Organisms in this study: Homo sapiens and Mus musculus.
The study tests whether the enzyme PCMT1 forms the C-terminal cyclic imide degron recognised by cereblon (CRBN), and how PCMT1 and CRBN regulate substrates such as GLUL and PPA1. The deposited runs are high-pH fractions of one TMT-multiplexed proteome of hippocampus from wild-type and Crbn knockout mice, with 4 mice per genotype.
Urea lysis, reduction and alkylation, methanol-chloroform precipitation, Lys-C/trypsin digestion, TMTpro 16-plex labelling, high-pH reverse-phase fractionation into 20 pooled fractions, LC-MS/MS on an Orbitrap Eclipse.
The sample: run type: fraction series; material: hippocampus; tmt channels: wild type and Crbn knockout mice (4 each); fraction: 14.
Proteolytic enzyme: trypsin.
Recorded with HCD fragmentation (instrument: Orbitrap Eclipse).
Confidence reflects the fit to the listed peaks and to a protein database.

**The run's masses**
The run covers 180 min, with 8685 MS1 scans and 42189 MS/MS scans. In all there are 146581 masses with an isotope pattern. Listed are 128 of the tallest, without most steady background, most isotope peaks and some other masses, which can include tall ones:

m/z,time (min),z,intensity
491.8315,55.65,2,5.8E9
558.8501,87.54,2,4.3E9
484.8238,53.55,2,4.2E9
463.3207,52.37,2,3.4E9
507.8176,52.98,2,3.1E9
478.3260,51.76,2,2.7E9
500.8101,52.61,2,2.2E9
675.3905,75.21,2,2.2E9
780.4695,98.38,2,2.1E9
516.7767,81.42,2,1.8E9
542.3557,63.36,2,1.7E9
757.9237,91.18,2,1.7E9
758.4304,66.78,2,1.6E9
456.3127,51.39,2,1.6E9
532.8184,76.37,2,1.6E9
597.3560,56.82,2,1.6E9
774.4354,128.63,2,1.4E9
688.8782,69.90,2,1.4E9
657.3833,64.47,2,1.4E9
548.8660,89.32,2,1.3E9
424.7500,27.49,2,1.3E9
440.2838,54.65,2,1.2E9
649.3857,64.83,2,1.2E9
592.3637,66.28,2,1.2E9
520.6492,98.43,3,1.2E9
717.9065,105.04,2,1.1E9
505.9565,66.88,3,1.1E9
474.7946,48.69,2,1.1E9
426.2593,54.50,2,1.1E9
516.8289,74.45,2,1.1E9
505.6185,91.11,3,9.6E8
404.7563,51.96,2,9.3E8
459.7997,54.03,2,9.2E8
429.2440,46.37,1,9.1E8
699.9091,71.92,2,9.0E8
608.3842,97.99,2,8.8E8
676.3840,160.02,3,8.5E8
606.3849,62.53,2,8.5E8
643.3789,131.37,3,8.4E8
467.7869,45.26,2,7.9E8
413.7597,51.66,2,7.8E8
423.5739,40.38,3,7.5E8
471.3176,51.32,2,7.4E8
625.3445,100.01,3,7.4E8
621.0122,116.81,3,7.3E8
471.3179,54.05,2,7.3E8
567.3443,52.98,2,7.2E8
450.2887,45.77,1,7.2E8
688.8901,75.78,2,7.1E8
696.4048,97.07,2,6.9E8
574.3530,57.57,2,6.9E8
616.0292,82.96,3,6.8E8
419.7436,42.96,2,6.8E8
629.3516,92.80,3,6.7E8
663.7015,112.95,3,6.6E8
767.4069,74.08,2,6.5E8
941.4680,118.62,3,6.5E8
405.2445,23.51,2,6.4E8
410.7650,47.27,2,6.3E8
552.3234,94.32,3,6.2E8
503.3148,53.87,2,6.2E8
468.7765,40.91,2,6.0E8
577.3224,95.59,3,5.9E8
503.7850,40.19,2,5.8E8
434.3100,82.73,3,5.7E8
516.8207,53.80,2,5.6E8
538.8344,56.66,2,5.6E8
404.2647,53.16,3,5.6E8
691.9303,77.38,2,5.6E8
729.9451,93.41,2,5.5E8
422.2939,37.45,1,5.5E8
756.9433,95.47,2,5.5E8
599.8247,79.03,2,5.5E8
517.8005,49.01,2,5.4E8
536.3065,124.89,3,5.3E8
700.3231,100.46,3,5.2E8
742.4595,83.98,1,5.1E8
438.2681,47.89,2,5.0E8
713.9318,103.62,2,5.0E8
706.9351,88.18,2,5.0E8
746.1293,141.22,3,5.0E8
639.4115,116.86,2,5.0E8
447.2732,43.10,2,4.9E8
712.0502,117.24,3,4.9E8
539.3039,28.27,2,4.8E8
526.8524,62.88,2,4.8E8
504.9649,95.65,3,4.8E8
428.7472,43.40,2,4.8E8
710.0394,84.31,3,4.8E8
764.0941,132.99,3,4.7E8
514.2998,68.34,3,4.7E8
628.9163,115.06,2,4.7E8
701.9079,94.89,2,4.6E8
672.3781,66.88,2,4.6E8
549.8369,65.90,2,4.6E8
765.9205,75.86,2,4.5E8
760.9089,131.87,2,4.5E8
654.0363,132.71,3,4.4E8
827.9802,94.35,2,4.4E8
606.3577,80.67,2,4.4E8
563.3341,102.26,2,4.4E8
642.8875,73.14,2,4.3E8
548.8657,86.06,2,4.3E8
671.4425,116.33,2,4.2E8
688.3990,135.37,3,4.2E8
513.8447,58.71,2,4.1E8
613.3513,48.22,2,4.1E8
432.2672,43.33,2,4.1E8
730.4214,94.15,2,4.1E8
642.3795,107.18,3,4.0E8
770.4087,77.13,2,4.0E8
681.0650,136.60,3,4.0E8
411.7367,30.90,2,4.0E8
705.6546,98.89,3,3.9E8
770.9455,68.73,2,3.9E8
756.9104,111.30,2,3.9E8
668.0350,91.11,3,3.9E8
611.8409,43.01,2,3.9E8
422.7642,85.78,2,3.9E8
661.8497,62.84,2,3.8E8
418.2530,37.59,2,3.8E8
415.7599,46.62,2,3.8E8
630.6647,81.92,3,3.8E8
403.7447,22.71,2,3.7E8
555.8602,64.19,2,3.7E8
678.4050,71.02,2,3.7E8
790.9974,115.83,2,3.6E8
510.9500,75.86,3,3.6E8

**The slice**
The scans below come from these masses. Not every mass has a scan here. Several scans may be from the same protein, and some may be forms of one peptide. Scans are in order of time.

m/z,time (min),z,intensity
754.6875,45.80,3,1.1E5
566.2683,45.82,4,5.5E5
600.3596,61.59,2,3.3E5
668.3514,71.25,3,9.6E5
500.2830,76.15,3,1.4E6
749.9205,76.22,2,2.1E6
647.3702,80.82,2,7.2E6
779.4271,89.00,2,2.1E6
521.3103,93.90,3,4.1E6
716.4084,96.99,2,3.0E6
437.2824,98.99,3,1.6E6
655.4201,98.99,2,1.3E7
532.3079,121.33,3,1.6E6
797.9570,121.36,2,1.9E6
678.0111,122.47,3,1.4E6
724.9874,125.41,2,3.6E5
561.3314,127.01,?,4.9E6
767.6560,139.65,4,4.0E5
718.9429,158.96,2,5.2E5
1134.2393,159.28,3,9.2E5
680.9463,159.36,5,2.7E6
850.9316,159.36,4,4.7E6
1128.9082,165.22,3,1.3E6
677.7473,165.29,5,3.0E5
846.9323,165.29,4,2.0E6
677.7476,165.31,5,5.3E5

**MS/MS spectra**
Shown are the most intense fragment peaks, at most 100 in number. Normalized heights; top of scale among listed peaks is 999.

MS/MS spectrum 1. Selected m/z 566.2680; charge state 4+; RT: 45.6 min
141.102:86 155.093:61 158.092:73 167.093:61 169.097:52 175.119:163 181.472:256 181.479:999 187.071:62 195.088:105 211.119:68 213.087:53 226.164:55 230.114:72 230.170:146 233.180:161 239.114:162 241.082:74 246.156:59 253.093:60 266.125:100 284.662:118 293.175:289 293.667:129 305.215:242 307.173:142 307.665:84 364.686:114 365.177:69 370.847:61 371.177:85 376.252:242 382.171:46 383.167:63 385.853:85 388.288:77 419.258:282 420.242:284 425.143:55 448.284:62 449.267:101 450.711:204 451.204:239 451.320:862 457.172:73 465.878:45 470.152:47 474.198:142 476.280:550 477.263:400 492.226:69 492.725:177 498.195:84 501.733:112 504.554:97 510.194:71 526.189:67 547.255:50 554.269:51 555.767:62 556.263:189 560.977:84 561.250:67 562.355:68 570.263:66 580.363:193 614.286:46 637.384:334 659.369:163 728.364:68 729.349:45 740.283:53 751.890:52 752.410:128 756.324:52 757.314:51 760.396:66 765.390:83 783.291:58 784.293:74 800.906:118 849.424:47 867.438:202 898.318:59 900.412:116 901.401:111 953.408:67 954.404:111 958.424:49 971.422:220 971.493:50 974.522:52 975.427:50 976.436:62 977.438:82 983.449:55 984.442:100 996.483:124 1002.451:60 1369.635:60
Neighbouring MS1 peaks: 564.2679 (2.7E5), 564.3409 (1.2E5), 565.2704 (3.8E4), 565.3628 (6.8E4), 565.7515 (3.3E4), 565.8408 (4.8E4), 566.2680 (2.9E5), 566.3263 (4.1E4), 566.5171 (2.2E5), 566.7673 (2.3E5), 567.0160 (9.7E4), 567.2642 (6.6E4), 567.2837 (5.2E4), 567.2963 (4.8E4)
Assignment: [TMTpro]-NGHDGDTHQEDDGEK[TMTpro] 99%
Source protein: TLE family member 5 (Tle5, P63002)
Assigned peaks: y1 (451.320) | y1(2+) (226.164) | y2 (580.363) | y3 (637.384) | y4 (752.410) | y5 (867.438) | y6 (996.483) | b1 (419.258) | b2 (476.280) | b3(2+) (307.173) | b4 (728.364) | b4(2+) (364.686) | b6 (900.412) | b6(2+) (450.711) | b10(3+) (465.878) | y2-18 (562.355) | y5-18 (849.424) | b7-18 (983.449) | b7-17 (984.442) | b7-18(2+) (492.226) | b7-17(2+) (492.725) | b8-17(2+) (561.250) | a2 (448.284) | internal-HDGD (425.143) | internal-HQED (510.194) | whole tag (305.215)

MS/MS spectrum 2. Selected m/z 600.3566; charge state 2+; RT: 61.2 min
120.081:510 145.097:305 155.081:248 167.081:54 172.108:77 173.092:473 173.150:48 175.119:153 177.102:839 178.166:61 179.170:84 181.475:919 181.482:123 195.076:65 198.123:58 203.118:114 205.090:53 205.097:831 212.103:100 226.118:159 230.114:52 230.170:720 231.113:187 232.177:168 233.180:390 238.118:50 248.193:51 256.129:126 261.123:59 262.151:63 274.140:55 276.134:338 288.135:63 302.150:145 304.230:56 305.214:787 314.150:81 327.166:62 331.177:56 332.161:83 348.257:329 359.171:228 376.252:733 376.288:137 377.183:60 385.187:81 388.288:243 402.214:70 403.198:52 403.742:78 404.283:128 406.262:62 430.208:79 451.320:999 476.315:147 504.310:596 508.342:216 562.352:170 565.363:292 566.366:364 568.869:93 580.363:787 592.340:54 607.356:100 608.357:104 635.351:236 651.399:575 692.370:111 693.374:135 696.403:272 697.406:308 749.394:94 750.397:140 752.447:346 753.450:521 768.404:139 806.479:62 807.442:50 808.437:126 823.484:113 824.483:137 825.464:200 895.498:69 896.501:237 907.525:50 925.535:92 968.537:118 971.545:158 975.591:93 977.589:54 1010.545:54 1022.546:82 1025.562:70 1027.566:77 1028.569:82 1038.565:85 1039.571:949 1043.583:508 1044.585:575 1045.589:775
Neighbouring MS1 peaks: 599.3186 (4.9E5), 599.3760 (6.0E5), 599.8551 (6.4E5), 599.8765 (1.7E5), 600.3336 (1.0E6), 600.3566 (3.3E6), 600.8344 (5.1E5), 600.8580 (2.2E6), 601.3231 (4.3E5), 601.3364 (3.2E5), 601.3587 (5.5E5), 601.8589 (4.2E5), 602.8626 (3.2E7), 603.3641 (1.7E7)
Assignment: no reliable match

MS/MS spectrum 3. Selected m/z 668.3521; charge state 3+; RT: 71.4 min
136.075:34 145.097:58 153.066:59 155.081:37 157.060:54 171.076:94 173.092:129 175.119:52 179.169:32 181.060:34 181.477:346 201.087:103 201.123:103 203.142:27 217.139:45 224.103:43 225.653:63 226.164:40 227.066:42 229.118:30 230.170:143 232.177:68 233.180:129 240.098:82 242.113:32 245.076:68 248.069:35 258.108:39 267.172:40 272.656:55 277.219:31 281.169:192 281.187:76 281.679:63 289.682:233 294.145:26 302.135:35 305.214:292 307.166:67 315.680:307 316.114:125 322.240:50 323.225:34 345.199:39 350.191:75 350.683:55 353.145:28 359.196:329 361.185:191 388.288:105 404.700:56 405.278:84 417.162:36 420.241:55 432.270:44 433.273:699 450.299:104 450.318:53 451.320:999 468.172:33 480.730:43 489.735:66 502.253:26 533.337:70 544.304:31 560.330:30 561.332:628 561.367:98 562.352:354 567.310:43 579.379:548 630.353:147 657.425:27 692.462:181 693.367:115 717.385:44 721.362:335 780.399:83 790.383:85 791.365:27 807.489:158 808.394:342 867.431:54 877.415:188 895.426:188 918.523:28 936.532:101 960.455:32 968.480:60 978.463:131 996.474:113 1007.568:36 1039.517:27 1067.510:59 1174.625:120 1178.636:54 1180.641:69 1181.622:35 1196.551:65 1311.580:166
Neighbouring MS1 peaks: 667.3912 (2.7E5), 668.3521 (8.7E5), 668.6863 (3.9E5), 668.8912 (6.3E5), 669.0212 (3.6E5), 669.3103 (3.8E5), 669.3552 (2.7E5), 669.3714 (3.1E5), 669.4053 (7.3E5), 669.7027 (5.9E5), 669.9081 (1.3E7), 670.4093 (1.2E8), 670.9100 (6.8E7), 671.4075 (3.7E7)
Assignment: [TMTpro]-QQC[Carbamidomethyl]SSTAEDLQK[TMTpro] 99%
Source protein: Ecotropic viral integration site 5 like (Evi5l, H3BKQ3)
Assigned peaks: y1 (451.320) | y1(2+) (226.164) | y2 (579.379) | y3 (692.462) | y4 (807.489) | y5 (936.532) | y6 (1007.568) | b1 (433.273) | b2 (561.332) | b3 (721.362) | b4 (808.394) | b5 (895.426) | b6 (996.474) | b7 (1067.510) | b8 (1196.551) | b9 (1311.580) | y2-18 (561.367) | y2-17 (562.352) | y2-17(2+) (281.679) | y5-18 (918.523) | b2-17 (544.304) | b4-18 (790.383) | b4-17 (791.365) | b5-18 (877.415) | b6-18 (978.463) | a1 (405.278) | a2 (533.337) | a3 (693.367) | a4 (780.399) | a5 (867.431) | a6 (968.480) | a7 (1039.517) | internal-TA-28 (145.097) | internal-TA-18 (155.081) | internal-TA (173.092) | internal-AE (201.087) | internal-DL-28 (201.123) | internal-ED-18 (227.066) | internal-DL (229.118) | internal-ED (245.076) | internal-C[Carbamidomethyl]S (248.069) | internal-TAE (302.135) | internal-AED (316.114) | internal-TAED (417.162) | whole tag (305.214)

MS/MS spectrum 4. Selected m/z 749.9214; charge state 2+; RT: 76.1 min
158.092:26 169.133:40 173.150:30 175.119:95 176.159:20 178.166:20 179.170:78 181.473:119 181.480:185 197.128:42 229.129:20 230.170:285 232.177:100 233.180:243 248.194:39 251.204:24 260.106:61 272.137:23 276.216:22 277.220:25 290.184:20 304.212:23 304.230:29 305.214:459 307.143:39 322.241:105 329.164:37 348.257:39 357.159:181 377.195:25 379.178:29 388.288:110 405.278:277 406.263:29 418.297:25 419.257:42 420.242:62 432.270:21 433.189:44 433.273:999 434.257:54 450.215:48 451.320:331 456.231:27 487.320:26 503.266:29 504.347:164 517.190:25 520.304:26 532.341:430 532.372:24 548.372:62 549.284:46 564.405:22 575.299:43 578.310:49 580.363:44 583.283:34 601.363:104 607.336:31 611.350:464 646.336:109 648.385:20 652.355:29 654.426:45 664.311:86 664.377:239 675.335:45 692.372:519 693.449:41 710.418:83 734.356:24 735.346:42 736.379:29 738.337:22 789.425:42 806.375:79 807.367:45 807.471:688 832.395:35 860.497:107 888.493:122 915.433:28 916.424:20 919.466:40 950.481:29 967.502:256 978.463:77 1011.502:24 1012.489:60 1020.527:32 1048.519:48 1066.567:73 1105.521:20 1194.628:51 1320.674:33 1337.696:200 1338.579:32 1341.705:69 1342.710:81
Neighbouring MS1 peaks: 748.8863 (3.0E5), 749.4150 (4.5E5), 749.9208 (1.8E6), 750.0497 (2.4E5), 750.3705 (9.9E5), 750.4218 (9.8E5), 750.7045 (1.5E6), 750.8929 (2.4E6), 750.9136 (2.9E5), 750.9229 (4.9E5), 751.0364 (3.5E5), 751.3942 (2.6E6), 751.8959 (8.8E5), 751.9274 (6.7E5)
Assignment: [TMTpro]-QVC[Carbamidomethyl]PVC[Carbamidomethyl]K[TMTpro] 99%
Source protein: E3 ubiquitin-protein ligase RNF185 (Rnf185, Q91YT2)
Assigned peaks: y1 (451.320) | y2 (611.350) | y3 (710.418) | y4 (807.471) | y5 (967.502) | y6 (1066.567) | b1 (433.273) | b2 (532.341) | b3 (692.372) | b4 (789.425) | b5 (888.493) | b6 (1048.519) | y5-17 (950.481) | a1 (405.278) | a2 (504.347) | a3 (664.377) | a5 (860.497) | a6 (1020.527) | internal-PV-28 (169.133) | internal-PV (197.128) | internal-VC[Carbamidomethyl] (260.106) | internal-VC[Carbamidomethyl]P (357.159) | internal-VC[Carbamidomethyl]PV (456.231) | internal-C[Carbamidomethyl]PVC[Carbamidomethyl] (517.190) | whole tag (305.214)

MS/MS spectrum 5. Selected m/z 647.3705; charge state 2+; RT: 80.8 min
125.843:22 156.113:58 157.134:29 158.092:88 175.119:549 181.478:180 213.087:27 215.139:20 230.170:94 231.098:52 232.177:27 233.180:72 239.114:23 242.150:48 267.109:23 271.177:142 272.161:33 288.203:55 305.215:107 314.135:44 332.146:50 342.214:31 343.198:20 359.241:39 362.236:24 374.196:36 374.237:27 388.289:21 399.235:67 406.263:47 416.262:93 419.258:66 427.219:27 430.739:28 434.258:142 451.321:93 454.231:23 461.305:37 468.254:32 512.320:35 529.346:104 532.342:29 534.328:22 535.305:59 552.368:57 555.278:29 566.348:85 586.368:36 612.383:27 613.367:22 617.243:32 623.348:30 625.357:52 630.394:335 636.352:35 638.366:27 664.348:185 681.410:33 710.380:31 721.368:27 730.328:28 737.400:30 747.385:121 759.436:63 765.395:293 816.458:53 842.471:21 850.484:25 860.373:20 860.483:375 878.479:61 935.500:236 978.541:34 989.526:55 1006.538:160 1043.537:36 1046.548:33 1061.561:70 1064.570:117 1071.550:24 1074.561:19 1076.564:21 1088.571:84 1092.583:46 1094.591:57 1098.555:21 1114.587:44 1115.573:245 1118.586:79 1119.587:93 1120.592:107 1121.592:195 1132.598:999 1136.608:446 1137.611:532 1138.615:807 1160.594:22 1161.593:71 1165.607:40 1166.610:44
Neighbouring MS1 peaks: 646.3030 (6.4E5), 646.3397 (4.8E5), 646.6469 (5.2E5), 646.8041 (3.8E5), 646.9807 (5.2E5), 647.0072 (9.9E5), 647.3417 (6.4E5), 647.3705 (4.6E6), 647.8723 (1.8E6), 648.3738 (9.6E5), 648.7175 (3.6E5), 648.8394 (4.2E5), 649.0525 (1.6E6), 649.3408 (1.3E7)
Assignment: [TMTpro]-ETETLGALR 99%
Source protein: Ecotropic viral integration site 5 like (Evi5l, H3BKQ3)
Assigned peaks: y1 (175.119) | y2 (288.203) | y3 (359.241) | y4 (416.262) | y5 (529.346) | y6 (630.394) | y7 (759.436) | y8 (860.483) | b1 (434.258) | b2 (535.305) | b3 (664.348) | b4 (765.395) | b5 (878.479) | b6 (935.500) | b7 (1006.538) | y1-17 (158.092) | y2-17 (271.177) | y3-17 (342.214) | y4-17 (399.235) | y5-17 (512.320) | y6-18 (612.383) | y6-17 (613.367) | y8-18 (842.471) | b4-18 (747.385) | a1 (406.263) | a3 (636.352) | a4 (737.400) | a5 (850.484) | a7 (978.541) | precursor-18(2+) (638.366) | internal-LGA (242.150) | internal-TLG (272.161) | internal-TET-18 (314.135) | internal-TET (332.146) | internal-TLGA (343.198) | whole tag (305.215)

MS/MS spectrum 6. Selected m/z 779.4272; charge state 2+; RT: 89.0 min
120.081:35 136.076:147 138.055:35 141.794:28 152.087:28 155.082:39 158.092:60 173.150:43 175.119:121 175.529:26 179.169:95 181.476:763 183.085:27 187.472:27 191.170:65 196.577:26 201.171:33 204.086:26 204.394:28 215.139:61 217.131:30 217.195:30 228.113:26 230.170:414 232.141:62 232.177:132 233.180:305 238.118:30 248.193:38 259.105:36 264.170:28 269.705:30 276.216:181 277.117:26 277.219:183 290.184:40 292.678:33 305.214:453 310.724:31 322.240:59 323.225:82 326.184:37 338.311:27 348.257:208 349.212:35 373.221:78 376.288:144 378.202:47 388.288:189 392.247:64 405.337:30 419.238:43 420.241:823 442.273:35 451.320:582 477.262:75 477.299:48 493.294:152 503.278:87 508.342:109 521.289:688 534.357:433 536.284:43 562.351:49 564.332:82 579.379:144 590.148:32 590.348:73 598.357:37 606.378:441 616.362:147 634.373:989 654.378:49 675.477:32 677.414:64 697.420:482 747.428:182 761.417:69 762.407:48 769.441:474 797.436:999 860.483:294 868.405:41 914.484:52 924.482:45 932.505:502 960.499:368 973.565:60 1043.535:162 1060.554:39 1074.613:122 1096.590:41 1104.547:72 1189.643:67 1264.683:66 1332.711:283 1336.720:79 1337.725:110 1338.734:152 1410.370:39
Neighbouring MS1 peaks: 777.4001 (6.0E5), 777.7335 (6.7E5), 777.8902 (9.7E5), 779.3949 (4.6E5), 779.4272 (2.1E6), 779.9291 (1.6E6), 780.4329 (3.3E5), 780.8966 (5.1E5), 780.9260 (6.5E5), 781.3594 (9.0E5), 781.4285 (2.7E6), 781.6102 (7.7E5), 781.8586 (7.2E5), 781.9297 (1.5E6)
Assignment: [TMTpro]-DTLYYM[Oxidation]K[TMTpro] 99%
Source protein: Phosphatidylinositol 4-kinase alpha (Pi4ka, E9Q3L2)
Assigned peaks: y1 (451.320) | y2 (598.357) | y3 (761.417) | y4 (924.482) | b1 (420.241) | b2 (521.289) | b3 (634.373) | b4 (797.436) | b5 (960.499) | y2-64 (534.357) | y3-64 (697.420) | y4-64 (860.483) | y5-64 (973.565) | y6-64 (1074.613) | b2-18 (503.278) | b3-18 (616.362) | b6-64 (1043.535) | a1 (392.247) | a2 (493.294) | a3 (606.378) | a4 (769.441) | a5 (932.505) | precursor-64(2+) (747.428) | internal-TLY (378.202) | immonium Y (136.076) | whole tag (305.214)

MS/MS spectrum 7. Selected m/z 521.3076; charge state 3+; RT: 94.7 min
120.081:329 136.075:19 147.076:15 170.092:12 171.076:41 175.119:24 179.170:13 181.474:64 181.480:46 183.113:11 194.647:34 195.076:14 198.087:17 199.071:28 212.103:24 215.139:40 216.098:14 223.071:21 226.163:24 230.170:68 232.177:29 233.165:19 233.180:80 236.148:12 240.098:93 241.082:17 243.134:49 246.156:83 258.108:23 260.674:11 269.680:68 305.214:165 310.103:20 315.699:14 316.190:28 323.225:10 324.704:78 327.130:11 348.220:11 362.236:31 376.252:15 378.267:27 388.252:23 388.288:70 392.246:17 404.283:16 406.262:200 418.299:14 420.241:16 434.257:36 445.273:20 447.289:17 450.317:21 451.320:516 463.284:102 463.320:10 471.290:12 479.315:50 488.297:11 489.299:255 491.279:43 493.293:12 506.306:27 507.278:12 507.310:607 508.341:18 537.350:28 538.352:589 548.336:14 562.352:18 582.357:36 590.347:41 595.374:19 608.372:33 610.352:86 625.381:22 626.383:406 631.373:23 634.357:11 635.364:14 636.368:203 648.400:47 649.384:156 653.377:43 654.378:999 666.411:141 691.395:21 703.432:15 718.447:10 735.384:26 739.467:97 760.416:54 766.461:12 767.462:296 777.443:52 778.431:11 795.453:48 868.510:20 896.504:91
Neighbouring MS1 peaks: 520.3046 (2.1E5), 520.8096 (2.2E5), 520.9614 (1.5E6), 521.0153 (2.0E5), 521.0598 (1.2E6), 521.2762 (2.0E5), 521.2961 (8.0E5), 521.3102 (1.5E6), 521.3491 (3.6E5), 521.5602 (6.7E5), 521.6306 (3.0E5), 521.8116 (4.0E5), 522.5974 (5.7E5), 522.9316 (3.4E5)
Assignment: [TMTpro]-TTFLEQSK[TMTpro] 99%
Source protein: ADP-ribosylation factor-related protein 1 (Arfrp1, Q8BXL7)
Assigned peaks: y1 (451.320) | y1(2+) (226.163) | y2 (538.352) | y2(2+) (269.680) | y3 (666.411) | y4 (795.453) | b1 (406.262) | b2 (507.310) | b3 (654.378) | b4 (767.462) | b5 (896.504) | y2-18(2+) (260.674) | y3-18 (648.400) | y3-17 (649.384) | y3-18(2+) (324.704) | y4-18 (777.443) | y4-17 (778.431) | b2-18 (489.299) | b3-18 (636.368) | a1 (378.267) | a2 (479.315) | a3 (626.383) | a4 (739.467) | a5 (868.510) | internal-QS-18 (198.087) | internal-LE-28 (215.139) | internal-QS (216.098) | internal-EQ-18 (240.098) | internal-LE (243.134) | internal-EQ (258.108) | immonium F (120.081) | whole tag (305.214)

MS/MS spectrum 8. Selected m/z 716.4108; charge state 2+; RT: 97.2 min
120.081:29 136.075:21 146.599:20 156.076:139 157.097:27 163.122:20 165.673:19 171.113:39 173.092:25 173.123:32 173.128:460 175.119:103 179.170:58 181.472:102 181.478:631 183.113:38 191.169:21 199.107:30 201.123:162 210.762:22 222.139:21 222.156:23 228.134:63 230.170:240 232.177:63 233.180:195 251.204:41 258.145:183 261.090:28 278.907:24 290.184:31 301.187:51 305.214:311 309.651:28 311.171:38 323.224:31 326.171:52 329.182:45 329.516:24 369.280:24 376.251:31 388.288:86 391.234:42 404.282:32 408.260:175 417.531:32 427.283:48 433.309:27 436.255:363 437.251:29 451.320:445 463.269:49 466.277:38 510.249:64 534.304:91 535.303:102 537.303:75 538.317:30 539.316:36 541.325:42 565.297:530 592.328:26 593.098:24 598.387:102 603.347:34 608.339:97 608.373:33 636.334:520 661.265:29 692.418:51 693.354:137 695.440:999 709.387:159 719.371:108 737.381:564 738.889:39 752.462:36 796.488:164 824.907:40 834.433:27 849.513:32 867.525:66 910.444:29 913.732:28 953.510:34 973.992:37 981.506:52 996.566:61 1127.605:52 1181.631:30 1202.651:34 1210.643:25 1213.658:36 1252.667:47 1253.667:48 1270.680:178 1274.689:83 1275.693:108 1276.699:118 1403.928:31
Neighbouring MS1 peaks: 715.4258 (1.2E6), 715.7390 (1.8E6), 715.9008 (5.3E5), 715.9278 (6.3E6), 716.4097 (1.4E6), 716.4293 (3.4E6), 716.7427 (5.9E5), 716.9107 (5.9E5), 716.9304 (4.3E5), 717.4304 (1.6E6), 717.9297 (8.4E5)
Assignment: [TMTpro]-MEATPFK[TMTpro] 99%
Source protein: Phosphatidylinositol 4-kinase alpha (Pi4ka, E9Q3L2) (or a close relative)
Assigned peaks: y1 (451.320) | y2 (598.387) | y3 (695.440) | y4 (796.488) | y5 (867.525) | y6 (996.566) | b1 (436.255) | b2 (565.297) | b3 (636.334) | b4 (737.381) | b5 (834.433) | b6 (981.506) | y1-18 (433.309) | y5-18 (849.513) | b4-18 (719.371) | a1 (408.260) | a2 (537.303) | a3 (608.339) | a4 (709.387) | a6 (953.510) | internal-TP-28 (171.113) | internal-AT (173.092) | internal-TP (199.107) | immonium F (120.081) | whole tag (305.214)

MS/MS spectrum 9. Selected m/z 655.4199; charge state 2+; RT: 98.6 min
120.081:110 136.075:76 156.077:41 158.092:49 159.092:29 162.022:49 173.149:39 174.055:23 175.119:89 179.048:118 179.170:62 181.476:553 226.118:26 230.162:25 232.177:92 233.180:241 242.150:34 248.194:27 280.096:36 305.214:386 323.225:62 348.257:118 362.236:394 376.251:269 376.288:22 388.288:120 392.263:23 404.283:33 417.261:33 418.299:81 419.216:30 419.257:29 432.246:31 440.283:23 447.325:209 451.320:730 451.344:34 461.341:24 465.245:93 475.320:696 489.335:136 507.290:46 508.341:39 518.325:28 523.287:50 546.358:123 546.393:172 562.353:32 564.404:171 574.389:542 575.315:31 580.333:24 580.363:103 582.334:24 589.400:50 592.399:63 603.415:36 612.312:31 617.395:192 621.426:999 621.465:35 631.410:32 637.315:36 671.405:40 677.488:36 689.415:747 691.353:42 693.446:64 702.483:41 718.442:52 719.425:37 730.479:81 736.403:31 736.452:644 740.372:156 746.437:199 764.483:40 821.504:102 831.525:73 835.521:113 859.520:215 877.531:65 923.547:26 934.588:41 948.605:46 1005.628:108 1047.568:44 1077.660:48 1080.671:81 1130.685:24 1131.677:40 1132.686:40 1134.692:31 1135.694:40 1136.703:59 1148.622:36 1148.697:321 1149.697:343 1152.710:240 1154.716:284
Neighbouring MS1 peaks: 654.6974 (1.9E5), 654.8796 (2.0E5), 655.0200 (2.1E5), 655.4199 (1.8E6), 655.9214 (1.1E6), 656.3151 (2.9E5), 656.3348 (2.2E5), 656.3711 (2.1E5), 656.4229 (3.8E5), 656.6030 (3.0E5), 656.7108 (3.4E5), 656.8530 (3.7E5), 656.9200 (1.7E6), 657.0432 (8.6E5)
Assignment: [TMTpro]-ALGALEK[TMTpro] 98%
Source protein: Leucine-rich repeat flightless-interacting protein 2 (Lrrfip2, A0A668KLE1)
Assigned peaks: y1 (451.320) | y2 (580.363) | y3 (693.446) | y4 (764.483) | y5 (821.504) | y6 (934.588) | b1 (376.251) | b2 (489.335) | b3 (546.358) | b4 (617.395) | b5 (730.479) | b6 (859.520) | y2-18 (562.353) | a1 (348.257) | a2 (461.341) | a4 (589.400) | a5 (702.483) | a6 (831.525) | whole tag (305.214)

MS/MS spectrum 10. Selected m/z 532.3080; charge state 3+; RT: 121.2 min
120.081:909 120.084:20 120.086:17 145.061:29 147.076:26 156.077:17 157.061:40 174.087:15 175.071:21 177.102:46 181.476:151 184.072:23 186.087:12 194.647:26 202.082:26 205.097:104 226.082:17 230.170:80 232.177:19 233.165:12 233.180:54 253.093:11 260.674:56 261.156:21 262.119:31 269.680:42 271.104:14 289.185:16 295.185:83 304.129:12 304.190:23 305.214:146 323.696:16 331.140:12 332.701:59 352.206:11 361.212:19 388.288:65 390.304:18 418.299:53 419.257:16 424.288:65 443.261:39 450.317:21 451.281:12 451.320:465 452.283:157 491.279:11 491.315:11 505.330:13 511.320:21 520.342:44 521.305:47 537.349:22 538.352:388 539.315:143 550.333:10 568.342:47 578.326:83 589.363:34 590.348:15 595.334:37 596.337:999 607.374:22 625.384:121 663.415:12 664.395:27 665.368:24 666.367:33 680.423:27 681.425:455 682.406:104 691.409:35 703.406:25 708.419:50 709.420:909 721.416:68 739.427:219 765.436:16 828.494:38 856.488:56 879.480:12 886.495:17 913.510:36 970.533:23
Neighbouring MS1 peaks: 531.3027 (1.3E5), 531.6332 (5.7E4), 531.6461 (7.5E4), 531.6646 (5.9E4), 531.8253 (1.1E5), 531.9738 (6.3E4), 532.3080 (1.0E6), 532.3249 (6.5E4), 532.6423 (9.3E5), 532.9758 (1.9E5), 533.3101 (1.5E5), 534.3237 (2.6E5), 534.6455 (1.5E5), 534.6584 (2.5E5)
Assignment: [TMTpro]-FSGLFGGSSK[TMTpro] 99%
Source protein: Alpha-soluble NSF attachment protein (Napa, Q9DB05)
Assigned peaks: y1 (451.320) | y2 (538.352) | y2(2+) (269.680) | y3 (625.384) | y4 (682.406) | y5 (739.427) | y6 (886.495) | b1 (452.283) | b2 (539.315) | b3 (596.337) | b4 (709.420) | b5 (856.488) | b6 (913.510) | b7 (970.533) | y2-18 (520.342) | y2-18(2+) (260.674) | y3-18 (607.374) | y3-18(2+) (304.190) | y4-18 (664.395) | y4-18(2+) (332.701) | y5-18 (721.416) | y5-18(2+) (361.212) | b2-18 (521.305) | b3-18 (578.326) | b4-18 (691.409) | a1 (424.288) | a2 (511.320) | a3 (568.342) | a4 (681.425) | a5 (828.494) | internal-SG (145.061) | internal-SS-28 (147.076) | internal-SS-18 (157.061) | internal-SS (175.071) | internal-FG-28 (177.102) | internal-GGS-18 (184.072) | internal-GGS (202.082) | internal-FG (205.097) | internal-FGG (262.119) | immonium F (120.081) | whole tag (305.214)

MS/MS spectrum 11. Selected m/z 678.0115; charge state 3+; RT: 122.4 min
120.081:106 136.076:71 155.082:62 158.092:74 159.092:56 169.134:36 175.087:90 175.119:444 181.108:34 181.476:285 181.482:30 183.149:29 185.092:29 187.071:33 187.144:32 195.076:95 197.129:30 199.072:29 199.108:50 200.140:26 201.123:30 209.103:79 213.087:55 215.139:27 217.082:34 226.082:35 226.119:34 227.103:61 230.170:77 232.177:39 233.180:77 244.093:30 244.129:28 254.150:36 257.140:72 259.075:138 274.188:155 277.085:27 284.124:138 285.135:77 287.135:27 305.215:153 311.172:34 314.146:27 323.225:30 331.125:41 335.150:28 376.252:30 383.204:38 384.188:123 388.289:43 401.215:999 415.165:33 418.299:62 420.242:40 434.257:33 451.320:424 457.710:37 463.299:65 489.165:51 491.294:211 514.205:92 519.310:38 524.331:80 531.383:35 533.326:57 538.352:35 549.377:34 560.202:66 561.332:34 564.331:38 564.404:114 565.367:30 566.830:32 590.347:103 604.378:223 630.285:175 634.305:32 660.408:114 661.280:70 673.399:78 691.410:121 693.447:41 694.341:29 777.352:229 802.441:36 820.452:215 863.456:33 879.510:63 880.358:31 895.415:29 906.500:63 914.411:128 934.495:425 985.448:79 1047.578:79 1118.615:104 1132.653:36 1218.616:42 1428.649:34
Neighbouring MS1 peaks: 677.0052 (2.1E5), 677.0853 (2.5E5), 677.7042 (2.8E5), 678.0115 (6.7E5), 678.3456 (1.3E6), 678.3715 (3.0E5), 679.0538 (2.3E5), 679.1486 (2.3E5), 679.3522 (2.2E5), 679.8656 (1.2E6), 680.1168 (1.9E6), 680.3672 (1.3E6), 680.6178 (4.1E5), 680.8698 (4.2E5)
Assignment: [TMTpro]-WLSENIAHFGGDPER 99%
Source protein: Neuroligin-2 (Nlgn2, Q69ZK9)
Assigned peaks: y1 (175.119) | y3 (401.215) | y5(2+) (287.135) | y6 (630.285) | y7 (777.352) | y8 (914.411) | y8(2+) (457.710) | y9 (985.448) | y13 (1428.649) | b1 (491.294) | b2 (604.378) | b3 (691.410) | b4 (820.452) | b5 (934.495) | b6 (1047.578) | b7 (1118.615) | y1-17 (158.092) | y3-18 (383.204) | y3-17 (384.188) | b3-18 (673.399) | b4-18 (802.441) | a1 (463.299) | a5 (906.500) | internal-AH-28 (181.108) | internal-DP-28 (185.092) | internal-SE-18 (199.072) | internal-PE-28 (199.108) | internal-LS (201.123) | internal-AH (209.103) | internal-DP (213.087) | internal-SE (217.082) | internal-EN-18 (226.082) | internal-PE (227.103) | internal-EN (244.093) | internal-HF-28 (257.140) | internal-HF (285.135) | internal-SEN (331.125) | immonium F (120.081) | immonium W (159.092) | whole tag (305.215)

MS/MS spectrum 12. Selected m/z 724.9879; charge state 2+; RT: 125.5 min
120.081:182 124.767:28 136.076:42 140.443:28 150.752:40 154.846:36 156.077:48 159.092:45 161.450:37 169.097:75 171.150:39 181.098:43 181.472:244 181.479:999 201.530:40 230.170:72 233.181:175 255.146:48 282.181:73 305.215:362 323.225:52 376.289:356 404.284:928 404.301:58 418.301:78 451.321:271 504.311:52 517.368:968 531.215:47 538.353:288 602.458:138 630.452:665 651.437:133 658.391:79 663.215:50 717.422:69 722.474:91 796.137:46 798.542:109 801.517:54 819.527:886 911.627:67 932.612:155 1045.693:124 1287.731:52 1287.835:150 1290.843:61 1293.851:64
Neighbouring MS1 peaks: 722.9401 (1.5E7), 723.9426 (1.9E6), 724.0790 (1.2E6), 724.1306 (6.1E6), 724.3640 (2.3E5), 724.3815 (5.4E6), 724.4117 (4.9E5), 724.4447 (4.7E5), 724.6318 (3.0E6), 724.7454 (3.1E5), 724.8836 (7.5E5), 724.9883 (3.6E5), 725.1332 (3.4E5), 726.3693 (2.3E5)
Assignment: [TMTpro]-VLLPAISK[TMTpro] 99%
Source protein: HEAT repeat-containing protein 1 (Heatr1, G3X9B1)
Assigned peaks: y1 (451.321) | y2 (538.353) | y3 (651.437) | y4 (722.474) | y5 (819.527) | y6 (932.612) | y7 (1045.693) | b1 (404.284) | b2 (517.368) | b3 (630.452) | b5 (798.542) | b6 (911.627) | y5-18 (801.517) | a1 (376.289) | a3 (602.458) | internal-PA (169.097) | internal-LPA (282.181) | whole tag (305.215)

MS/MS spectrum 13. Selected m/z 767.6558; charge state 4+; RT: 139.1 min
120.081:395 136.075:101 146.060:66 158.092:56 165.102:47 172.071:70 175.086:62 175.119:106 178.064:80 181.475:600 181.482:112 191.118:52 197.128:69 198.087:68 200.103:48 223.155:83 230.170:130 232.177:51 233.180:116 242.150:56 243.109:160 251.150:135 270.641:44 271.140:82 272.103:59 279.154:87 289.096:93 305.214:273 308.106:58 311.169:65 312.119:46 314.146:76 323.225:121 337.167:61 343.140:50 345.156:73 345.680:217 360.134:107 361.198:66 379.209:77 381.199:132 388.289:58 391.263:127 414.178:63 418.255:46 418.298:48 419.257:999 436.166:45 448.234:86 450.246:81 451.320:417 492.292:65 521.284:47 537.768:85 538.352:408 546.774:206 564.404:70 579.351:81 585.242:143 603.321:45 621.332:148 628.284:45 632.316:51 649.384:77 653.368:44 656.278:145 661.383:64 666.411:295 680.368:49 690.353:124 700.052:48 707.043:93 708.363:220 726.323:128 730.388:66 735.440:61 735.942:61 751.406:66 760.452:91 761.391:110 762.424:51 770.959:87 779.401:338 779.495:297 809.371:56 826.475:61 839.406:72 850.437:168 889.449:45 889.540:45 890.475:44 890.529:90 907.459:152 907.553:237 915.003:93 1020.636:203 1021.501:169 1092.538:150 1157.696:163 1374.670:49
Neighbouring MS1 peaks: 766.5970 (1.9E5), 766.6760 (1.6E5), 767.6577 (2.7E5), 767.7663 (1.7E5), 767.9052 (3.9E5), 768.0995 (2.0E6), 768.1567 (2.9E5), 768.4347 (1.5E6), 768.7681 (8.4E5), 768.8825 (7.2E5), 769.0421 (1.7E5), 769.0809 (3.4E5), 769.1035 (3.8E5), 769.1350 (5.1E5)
Assignment: [TMTpro]-NW[Oxidation]SAAGNAFC[Carbamidomethyl]QAAQLHLQLQSK[TMTpro] 90%
Source protein: Alpha-soluble NSF attachment protein (Napa, Q9DB05)
Assigned peaks: y1 (451.320) | y2 (538.352) | y3 (666.411) | y4 (779.495) | y5 (907.553) | y6 (1020.636) | y7 (1157.696) | y7(2+) (579.351) | y10(2+) (735.440) | y11(2+) (770.959) | y13(2+) (915.003) | b1 (419.257) | b2 (621.332) | b3 (708.363) | b4 (779.401) | b5 (850.437) | b6 (907.459) | b7 (1021.501) | b8 (1092.538) | y3-17 (649.384) | y5-18 (889.540) | y5-17 (890.529) | y12-17(2+) (826.475) | b2-18 (603.321) | b3-18 (690.353) | b4-18 (761.391) | b6-18 (889.449) | a1 (391.263) | a3 (680.368) | a4 (751.406) | internal-GN (172.071) | internal-QA (200.103) | internal-LH-28 (223.155) | internal-QL (242.150) | internal-AGN (243.109) | internal-LH (251.150) | internal-QAA (271.140) | internal-C[Carbamidomethyl]Q (289.096) | internal-FC[Carbamidomethyl] (308.106) | internal-AAGN (314.146) | internal-C[Carbamidomethyl]QA (360.134) | internal-QLH (379.209) | internal-FC[Carbamidomethyl]Q (436.166) | internal-AQLH (450.246) | internal-QLHL (492.292) | immonium F (120.081) | whole tag (305.214) | y10(2+)+i (735.942)

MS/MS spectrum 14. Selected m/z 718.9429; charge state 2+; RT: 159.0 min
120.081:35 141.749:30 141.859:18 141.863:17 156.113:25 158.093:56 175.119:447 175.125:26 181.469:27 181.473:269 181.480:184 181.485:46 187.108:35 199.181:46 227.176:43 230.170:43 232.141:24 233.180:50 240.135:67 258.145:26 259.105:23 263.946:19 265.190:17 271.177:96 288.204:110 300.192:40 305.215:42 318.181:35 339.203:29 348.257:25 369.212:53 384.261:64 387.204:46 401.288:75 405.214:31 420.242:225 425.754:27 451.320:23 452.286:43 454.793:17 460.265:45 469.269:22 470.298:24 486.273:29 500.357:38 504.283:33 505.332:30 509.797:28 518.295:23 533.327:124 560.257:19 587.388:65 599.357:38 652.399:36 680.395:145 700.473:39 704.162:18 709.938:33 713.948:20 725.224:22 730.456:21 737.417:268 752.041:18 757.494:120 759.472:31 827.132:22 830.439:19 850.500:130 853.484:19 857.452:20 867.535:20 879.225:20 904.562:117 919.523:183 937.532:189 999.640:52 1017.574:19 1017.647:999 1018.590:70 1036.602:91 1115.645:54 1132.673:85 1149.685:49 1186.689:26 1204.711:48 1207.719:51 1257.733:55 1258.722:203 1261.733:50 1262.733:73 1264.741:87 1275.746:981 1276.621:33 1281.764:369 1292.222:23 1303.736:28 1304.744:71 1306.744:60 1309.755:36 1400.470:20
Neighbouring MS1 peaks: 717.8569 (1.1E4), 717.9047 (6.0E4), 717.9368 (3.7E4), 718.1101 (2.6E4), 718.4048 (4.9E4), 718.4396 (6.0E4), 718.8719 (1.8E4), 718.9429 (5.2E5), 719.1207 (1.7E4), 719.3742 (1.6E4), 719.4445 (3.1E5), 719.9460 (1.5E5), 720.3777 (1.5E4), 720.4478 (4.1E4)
Assignment: [TMTpro]-DLFGLSVLIR 99%
Source protein: Long-chain fatty acid transport protein 1 (Slc27a1, Q60714)
Assigned peaks: y1 (175.119) | y2 (288.204) | y3 (401.288) | y4 (500.357) | y5 (587.388) | y6 (700.473) | y7 (757.494) | y8 (904.562) | y9 (1017.647) | b1 (420.242) | b2 (533.327) | b3 (680.395) | b4 (737.417) | b5 (850.500) | b6 (937.532) | b7 (1036.602) | b8 (1149.685) | y1-17 (158.093) | y2-17 (271.177) | y3-17 (384.261) | y9-18 (999.640) | b6-18 (919.523) | b7-18 (1018.590) | a2 (505.332) | a3 (652.399) | precursor-18(2+) (709.938) | internal-SV (187.108) | internal-LI-28 (199.181) | internal-LI (227.176) | internal-GLS-18 (240.135) | internal-GLS (258.145) | internal-LSV (300.192) | internal-LFG (318.181) | internal-FGLS (405.214) | immonium F (120.081) | whole tag (305.215)

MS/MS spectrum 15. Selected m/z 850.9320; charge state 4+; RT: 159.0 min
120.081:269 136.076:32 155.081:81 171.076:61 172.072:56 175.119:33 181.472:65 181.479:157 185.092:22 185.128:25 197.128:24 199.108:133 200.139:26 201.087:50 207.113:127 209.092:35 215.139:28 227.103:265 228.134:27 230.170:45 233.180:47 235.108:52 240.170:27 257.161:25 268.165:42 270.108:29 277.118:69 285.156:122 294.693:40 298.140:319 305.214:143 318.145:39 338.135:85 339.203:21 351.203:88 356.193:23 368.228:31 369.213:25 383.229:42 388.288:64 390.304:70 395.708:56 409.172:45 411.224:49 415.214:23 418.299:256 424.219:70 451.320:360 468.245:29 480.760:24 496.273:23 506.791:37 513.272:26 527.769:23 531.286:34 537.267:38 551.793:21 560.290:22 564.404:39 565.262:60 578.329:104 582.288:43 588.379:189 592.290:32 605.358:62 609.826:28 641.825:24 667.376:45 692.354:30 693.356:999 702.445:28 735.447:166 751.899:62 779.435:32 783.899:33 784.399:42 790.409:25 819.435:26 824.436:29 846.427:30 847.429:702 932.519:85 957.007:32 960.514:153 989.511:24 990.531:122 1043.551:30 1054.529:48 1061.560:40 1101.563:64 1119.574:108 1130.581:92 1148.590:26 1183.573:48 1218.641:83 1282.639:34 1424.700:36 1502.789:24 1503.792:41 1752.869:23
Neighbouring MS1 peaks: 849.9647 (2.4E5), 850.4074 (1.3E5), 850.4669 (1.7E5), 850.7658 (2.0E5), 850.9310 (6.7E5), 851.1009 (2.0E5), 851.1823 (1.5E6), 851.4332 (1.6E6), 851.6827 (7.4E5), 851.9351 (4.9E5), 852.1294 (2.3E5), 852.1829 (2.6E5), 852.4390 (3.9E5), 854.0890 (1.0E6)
Assignment: [TMTpro]-IC[Carbamidomethyl]DPGLTSFEPEALGNLVEGM[Oxidation]DFHK[TMTpro] 99%
Source protein: Calcium/calmodulin-dependent protein kinase type II subunit gamma (Camk2g, Q923T9)
Assigned peaks: y1 (451.320) | y2 (588.379) | y2(2+) (294.693) | y3 (735.447) | y3(2+) (368.228) | y6 (1054.529) | y6(2+) (527.769) | y7 (1183.573) | y7(2+) (592.290) | y8 (1282.639) | y8(2+) (641.825) | y11(2+) (783.899) | b1 (418.299) | b2 (578.329) | b3 (693.356) | b4 (790.409) | b5 (847.429) | b6 (960.514) | b7 (1061.560) | b8 (1148.590) | b10 (1424.700) | y6-64 (990.531) | y7-64 (1119.574) | y7-64(2+) (560.290) | y8-64 (1218.641) | y8-64(2+) (609.826) | y11-64 (1502.789) | y11-64(2+) (751.899) | b7-18 (1043.551) | b8-18 (1130.581) | a1 (390.304) | a5 (819.435) | a6 (932.519) | precursor-18(4+) (846.427) | internal-PG (155.081) | internal-GN (172.072) | internal-AL (185.128) | internal-LT-18 (197.128) | internal-EP-28 (199.108) | internal-NL-28 (200.139) | internal-EA (201.087) | internal-SF-28 (207.113) | internal-EP-18 (209.092) | internal-LT (215.139) | internal-EP (227.103) | internal-NL (228.134) | internal-SF (235.108) | internal-PGL (268.165) | internal-DPG (270.108) | internal-FE (277.118) | internal-LGN (285.156) | internal-PEA (298.140) | internal-ALGN (356.193) | internal-PGLT (369.213) | internal-PEAL (411.224) | internal-PEALG (468.245) | internal-PEALGN (582.288) | immonium F (120.081) | whole tag (305.214) | y11(2+)+i (784.399) | y11-64+i (1503.792)

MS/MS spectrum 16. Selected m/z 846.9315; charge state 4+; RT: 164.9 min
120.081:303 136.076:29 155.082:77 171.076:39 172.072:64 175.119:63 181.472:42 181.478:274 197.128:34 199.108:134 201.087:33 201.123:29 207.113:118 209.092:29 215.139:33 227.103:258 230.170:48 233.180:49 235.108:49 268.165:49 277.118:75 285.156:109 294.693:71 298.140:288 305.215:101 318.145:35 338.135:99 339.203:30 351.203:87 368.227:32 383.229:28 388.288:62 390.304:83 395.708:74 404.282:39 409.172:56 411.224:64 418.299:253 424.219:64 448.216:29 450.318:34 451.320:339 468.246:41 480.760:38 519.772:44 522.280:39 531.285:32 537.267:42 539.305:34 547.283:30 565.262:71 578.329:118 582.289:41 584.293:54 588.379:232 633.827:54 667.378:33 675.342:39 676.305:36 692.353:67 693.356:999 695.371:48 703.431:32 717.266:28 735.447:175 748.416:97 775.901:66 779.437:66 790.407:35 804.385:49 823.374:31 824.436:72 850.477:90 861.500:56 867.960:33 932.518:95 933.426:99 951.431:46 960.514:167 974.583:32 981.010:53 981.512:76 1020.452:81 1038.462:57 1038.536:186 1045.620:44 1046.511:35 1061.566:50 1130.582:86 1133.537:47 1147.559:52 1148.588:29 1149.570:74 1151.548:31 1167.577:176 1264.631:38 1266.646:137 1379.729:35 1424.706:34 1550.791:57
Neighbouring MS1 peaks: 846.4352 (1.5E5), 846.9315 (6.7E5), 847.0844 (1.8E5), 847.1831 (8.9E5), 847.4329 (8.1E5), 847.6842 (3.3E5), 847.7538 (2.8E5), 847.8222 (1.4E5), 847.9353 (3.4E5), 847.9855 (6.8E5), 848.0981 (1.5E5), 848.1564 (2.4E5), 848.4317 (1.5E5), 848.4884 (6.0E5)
Against scan 15, this peptide measures about 16.00 Da lighter. The peaks in common include that scan's b7, b8, b10, y1, y2, y2(2+), y3 and y3(2+). Shifted by that mass, divided by the ion's charge: that scan's y6 to 1038.536, y6(2+) to 519.772, y7 to 1167.577, y7(2+) to 584.293, y8 to 1266.646.
Assignment: [TMTpro]-IC[Carbamidomethyl]DPGLTSFEPEALGNLVEGMDFHK[TMTpro] 99%
Source protein: Calcium/calmodulin-dependent protein kinase type II subunit gamma (Camk2g, Q923T9)
Assigned peaks: y1 (451.320) | y2 (588.379) | y2(2+) (294.693) | y3 (735.447) | y3(2+) (368.227) | y4 (850.477) | y5 (981.512) | y6 (1038.536) | y6(2+) (519.772) | y7 (1167.577) | y7(2+) (584.293) | y8 (1266.646) | y8(2+) (633.827) | y9 (1379.729) | y11 (1550.791) | y11(2+) (775.901) | y13(2+) (867.960) | y15(2+) (981.010) | b1 (418.299) | b2 (578.329) | b3 (693.356) | b4 (790.407) | b6 (960.514) | b7 (1061.566) | b8 (1148.588) | b10 (1424.706) | y7-18 (1149.570) | b3-18 (675.342) | b8-18 (1130.582) | a1 (390.304) | a6 (932.518) | internal-PG (155.082) | internal-GN (172.072) | internal-LT-18 (197.128) | internal-EP-28 (199.108) | internal-EA (201.087) | internal-SF-28 (207.113) | internal-EP-18 (209.092) | internal-LT (215.139) | internal-EP (227.103) | internal-SF (235.108) | internal-PGL (268.165) | internal-FE (277.118) | internal-LGN (285.156) | internal-PEA (298.140) | internal-PEAL (411.224) | internal-PEALG (468.246) | internal-PEALGN (582.289) | immonium F (120.081) | whole tag (305.215)

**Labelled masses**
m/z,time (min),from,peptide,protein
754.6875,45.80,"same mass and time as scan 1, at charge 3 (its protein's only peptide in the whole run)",[TMTpro]-NGHDGDTHQEDDGEK[TMTpro],Tle5 (rests on one peptide)
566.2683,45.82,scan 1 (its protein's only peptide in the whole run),[TMTpro]-NGHDGDTHQEDDGEK[TMTpro],Tle5 (rests on one peptide)
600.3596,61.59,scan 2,unknown,-
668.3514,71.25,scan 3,[TMTpro]-QQC[Carbamidomethyl]SSTAEDLQK[TMTpro],Evi5l
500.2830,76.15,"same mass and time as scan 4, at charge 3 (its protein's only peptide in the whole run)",[TMTpro]-QVC[Carbamidomethyl]PVC[Carbamidomethyl]K[TMTpro],Rnf185 (rests on one peptide)
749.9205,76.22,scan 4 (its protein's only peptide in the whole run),[TMTpro]-QVC[Carbamidomethyl]PVC[Carbamidomethyl]K[TMTpro],Rnf185 (rests on one peptide)
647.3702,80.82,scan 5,[TMTpro]-ETETLGALR,Evi5l
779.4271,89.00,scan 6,[TMTpro]-DTLYYM[Oxidation]K[TMTpro],Pi4ka
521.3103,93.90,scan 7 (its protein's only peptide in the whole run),[TMTpro]-TTFLEQSK[TMTpro],Arfrp1 (rests on one peptide)
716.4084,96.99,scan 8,[TMTpro]-MEATPFK[TMTpro],Pi4ka (or a close relative)
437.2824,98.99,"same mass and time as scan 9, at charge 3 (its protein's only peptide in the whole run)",[TMTpro]-ALGALEK[TMTpro],Lrrfip2 (rests on one peptide)
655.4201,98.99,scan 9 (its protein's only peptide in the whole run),[TMTpro]-ALGALEK[TMTpro],Lrrfip2 (rests on one peptide)
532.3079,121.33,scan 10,[TMTpro]-FSGLFGGSSK[TMTpro],Napa
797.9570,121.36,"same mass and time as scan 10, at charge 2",[TMTpro]-FSGLFGGSSK[TMTpro],Napa
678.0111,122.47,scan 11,[TMTpro]-WLSENIAHFGGDPER,Nlgn2
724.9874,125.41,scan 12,[TMTpro]-VLLPAISK[TMTpro],Heatr1
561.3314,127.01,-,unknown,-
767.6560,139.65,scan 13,[TMTpro]-NW[Oxidation]SAAGNAFC[Carbamidomethyl]QAAQLHLQLQSK[TMTpro],Napa
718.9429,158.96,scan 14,[TMTpro]-DLFGLSVLIR,Slc27a1
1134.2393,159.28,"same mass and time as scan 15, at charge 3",[TMTpro]-IC[Carbamidomethyl]DPGLTSFEPEALGNLVEGM[Oxidation]DFHK[TMTpro],Camk2g
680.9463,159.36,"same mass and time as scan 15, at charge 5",[TMTpro]-IC[Carbamidomethyl]DPGLTSFEPEALGNLVEGM[Oxidation]DFHK[TMTpro],Camk2g
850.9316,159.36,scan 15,[TMTpro]-IC[Carbamidomethyl]DPGLTSFEPEALGNLVEGM[Oxidation]DFHK[TMTpro],Camk2g
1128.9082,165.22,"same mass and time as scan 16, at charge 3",[TMTpro]-IC[Carbamidomethyl]DPGLTSFEPEALGNLVEGMDFHK[TMTpro],Camk2g
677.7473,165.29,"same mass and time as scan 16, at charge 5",[TMTpro]-IC[Carbamidomethyl]DPGLTSFEPEALGNLVEGMDFHK[TMTpro],Camk2g
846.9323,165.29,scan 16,[TMTpro]-IC[Carbamidomethyl]DPGLTSFEPEALGNLVEGMDFHK[TMTpro],Camk2g
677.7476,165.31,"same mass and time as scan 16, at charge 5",[TMTpro]-IC[Carbamidomethyl]DPGLTSFEPEALGNLVEGMDFHK[TMTpro],Camk2g

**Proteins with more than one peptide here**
- Scans 3 and 5: 2 peptides of Ecotropic viral integration site 5 like (Evi5l, H3BKQ3). These scans cover residues 435-446 and 482-490 of its 808 residues.
- Scans 6 and 8: 2 peptides of Phosphatidylinositol 4-kinase alpha (Pi4ka, E9Q3L2). These scans cover residues 386-392 and 2011-2017 of its 2105 residues. 1 of the peptides could also come from a close relative.
- Scans 10 and 13: 2 peptides of Alpha-soluble NSF attachment protein (Napa, Q9DB05). These scans cover residues 28-37 and 57-78 of its 295 residues.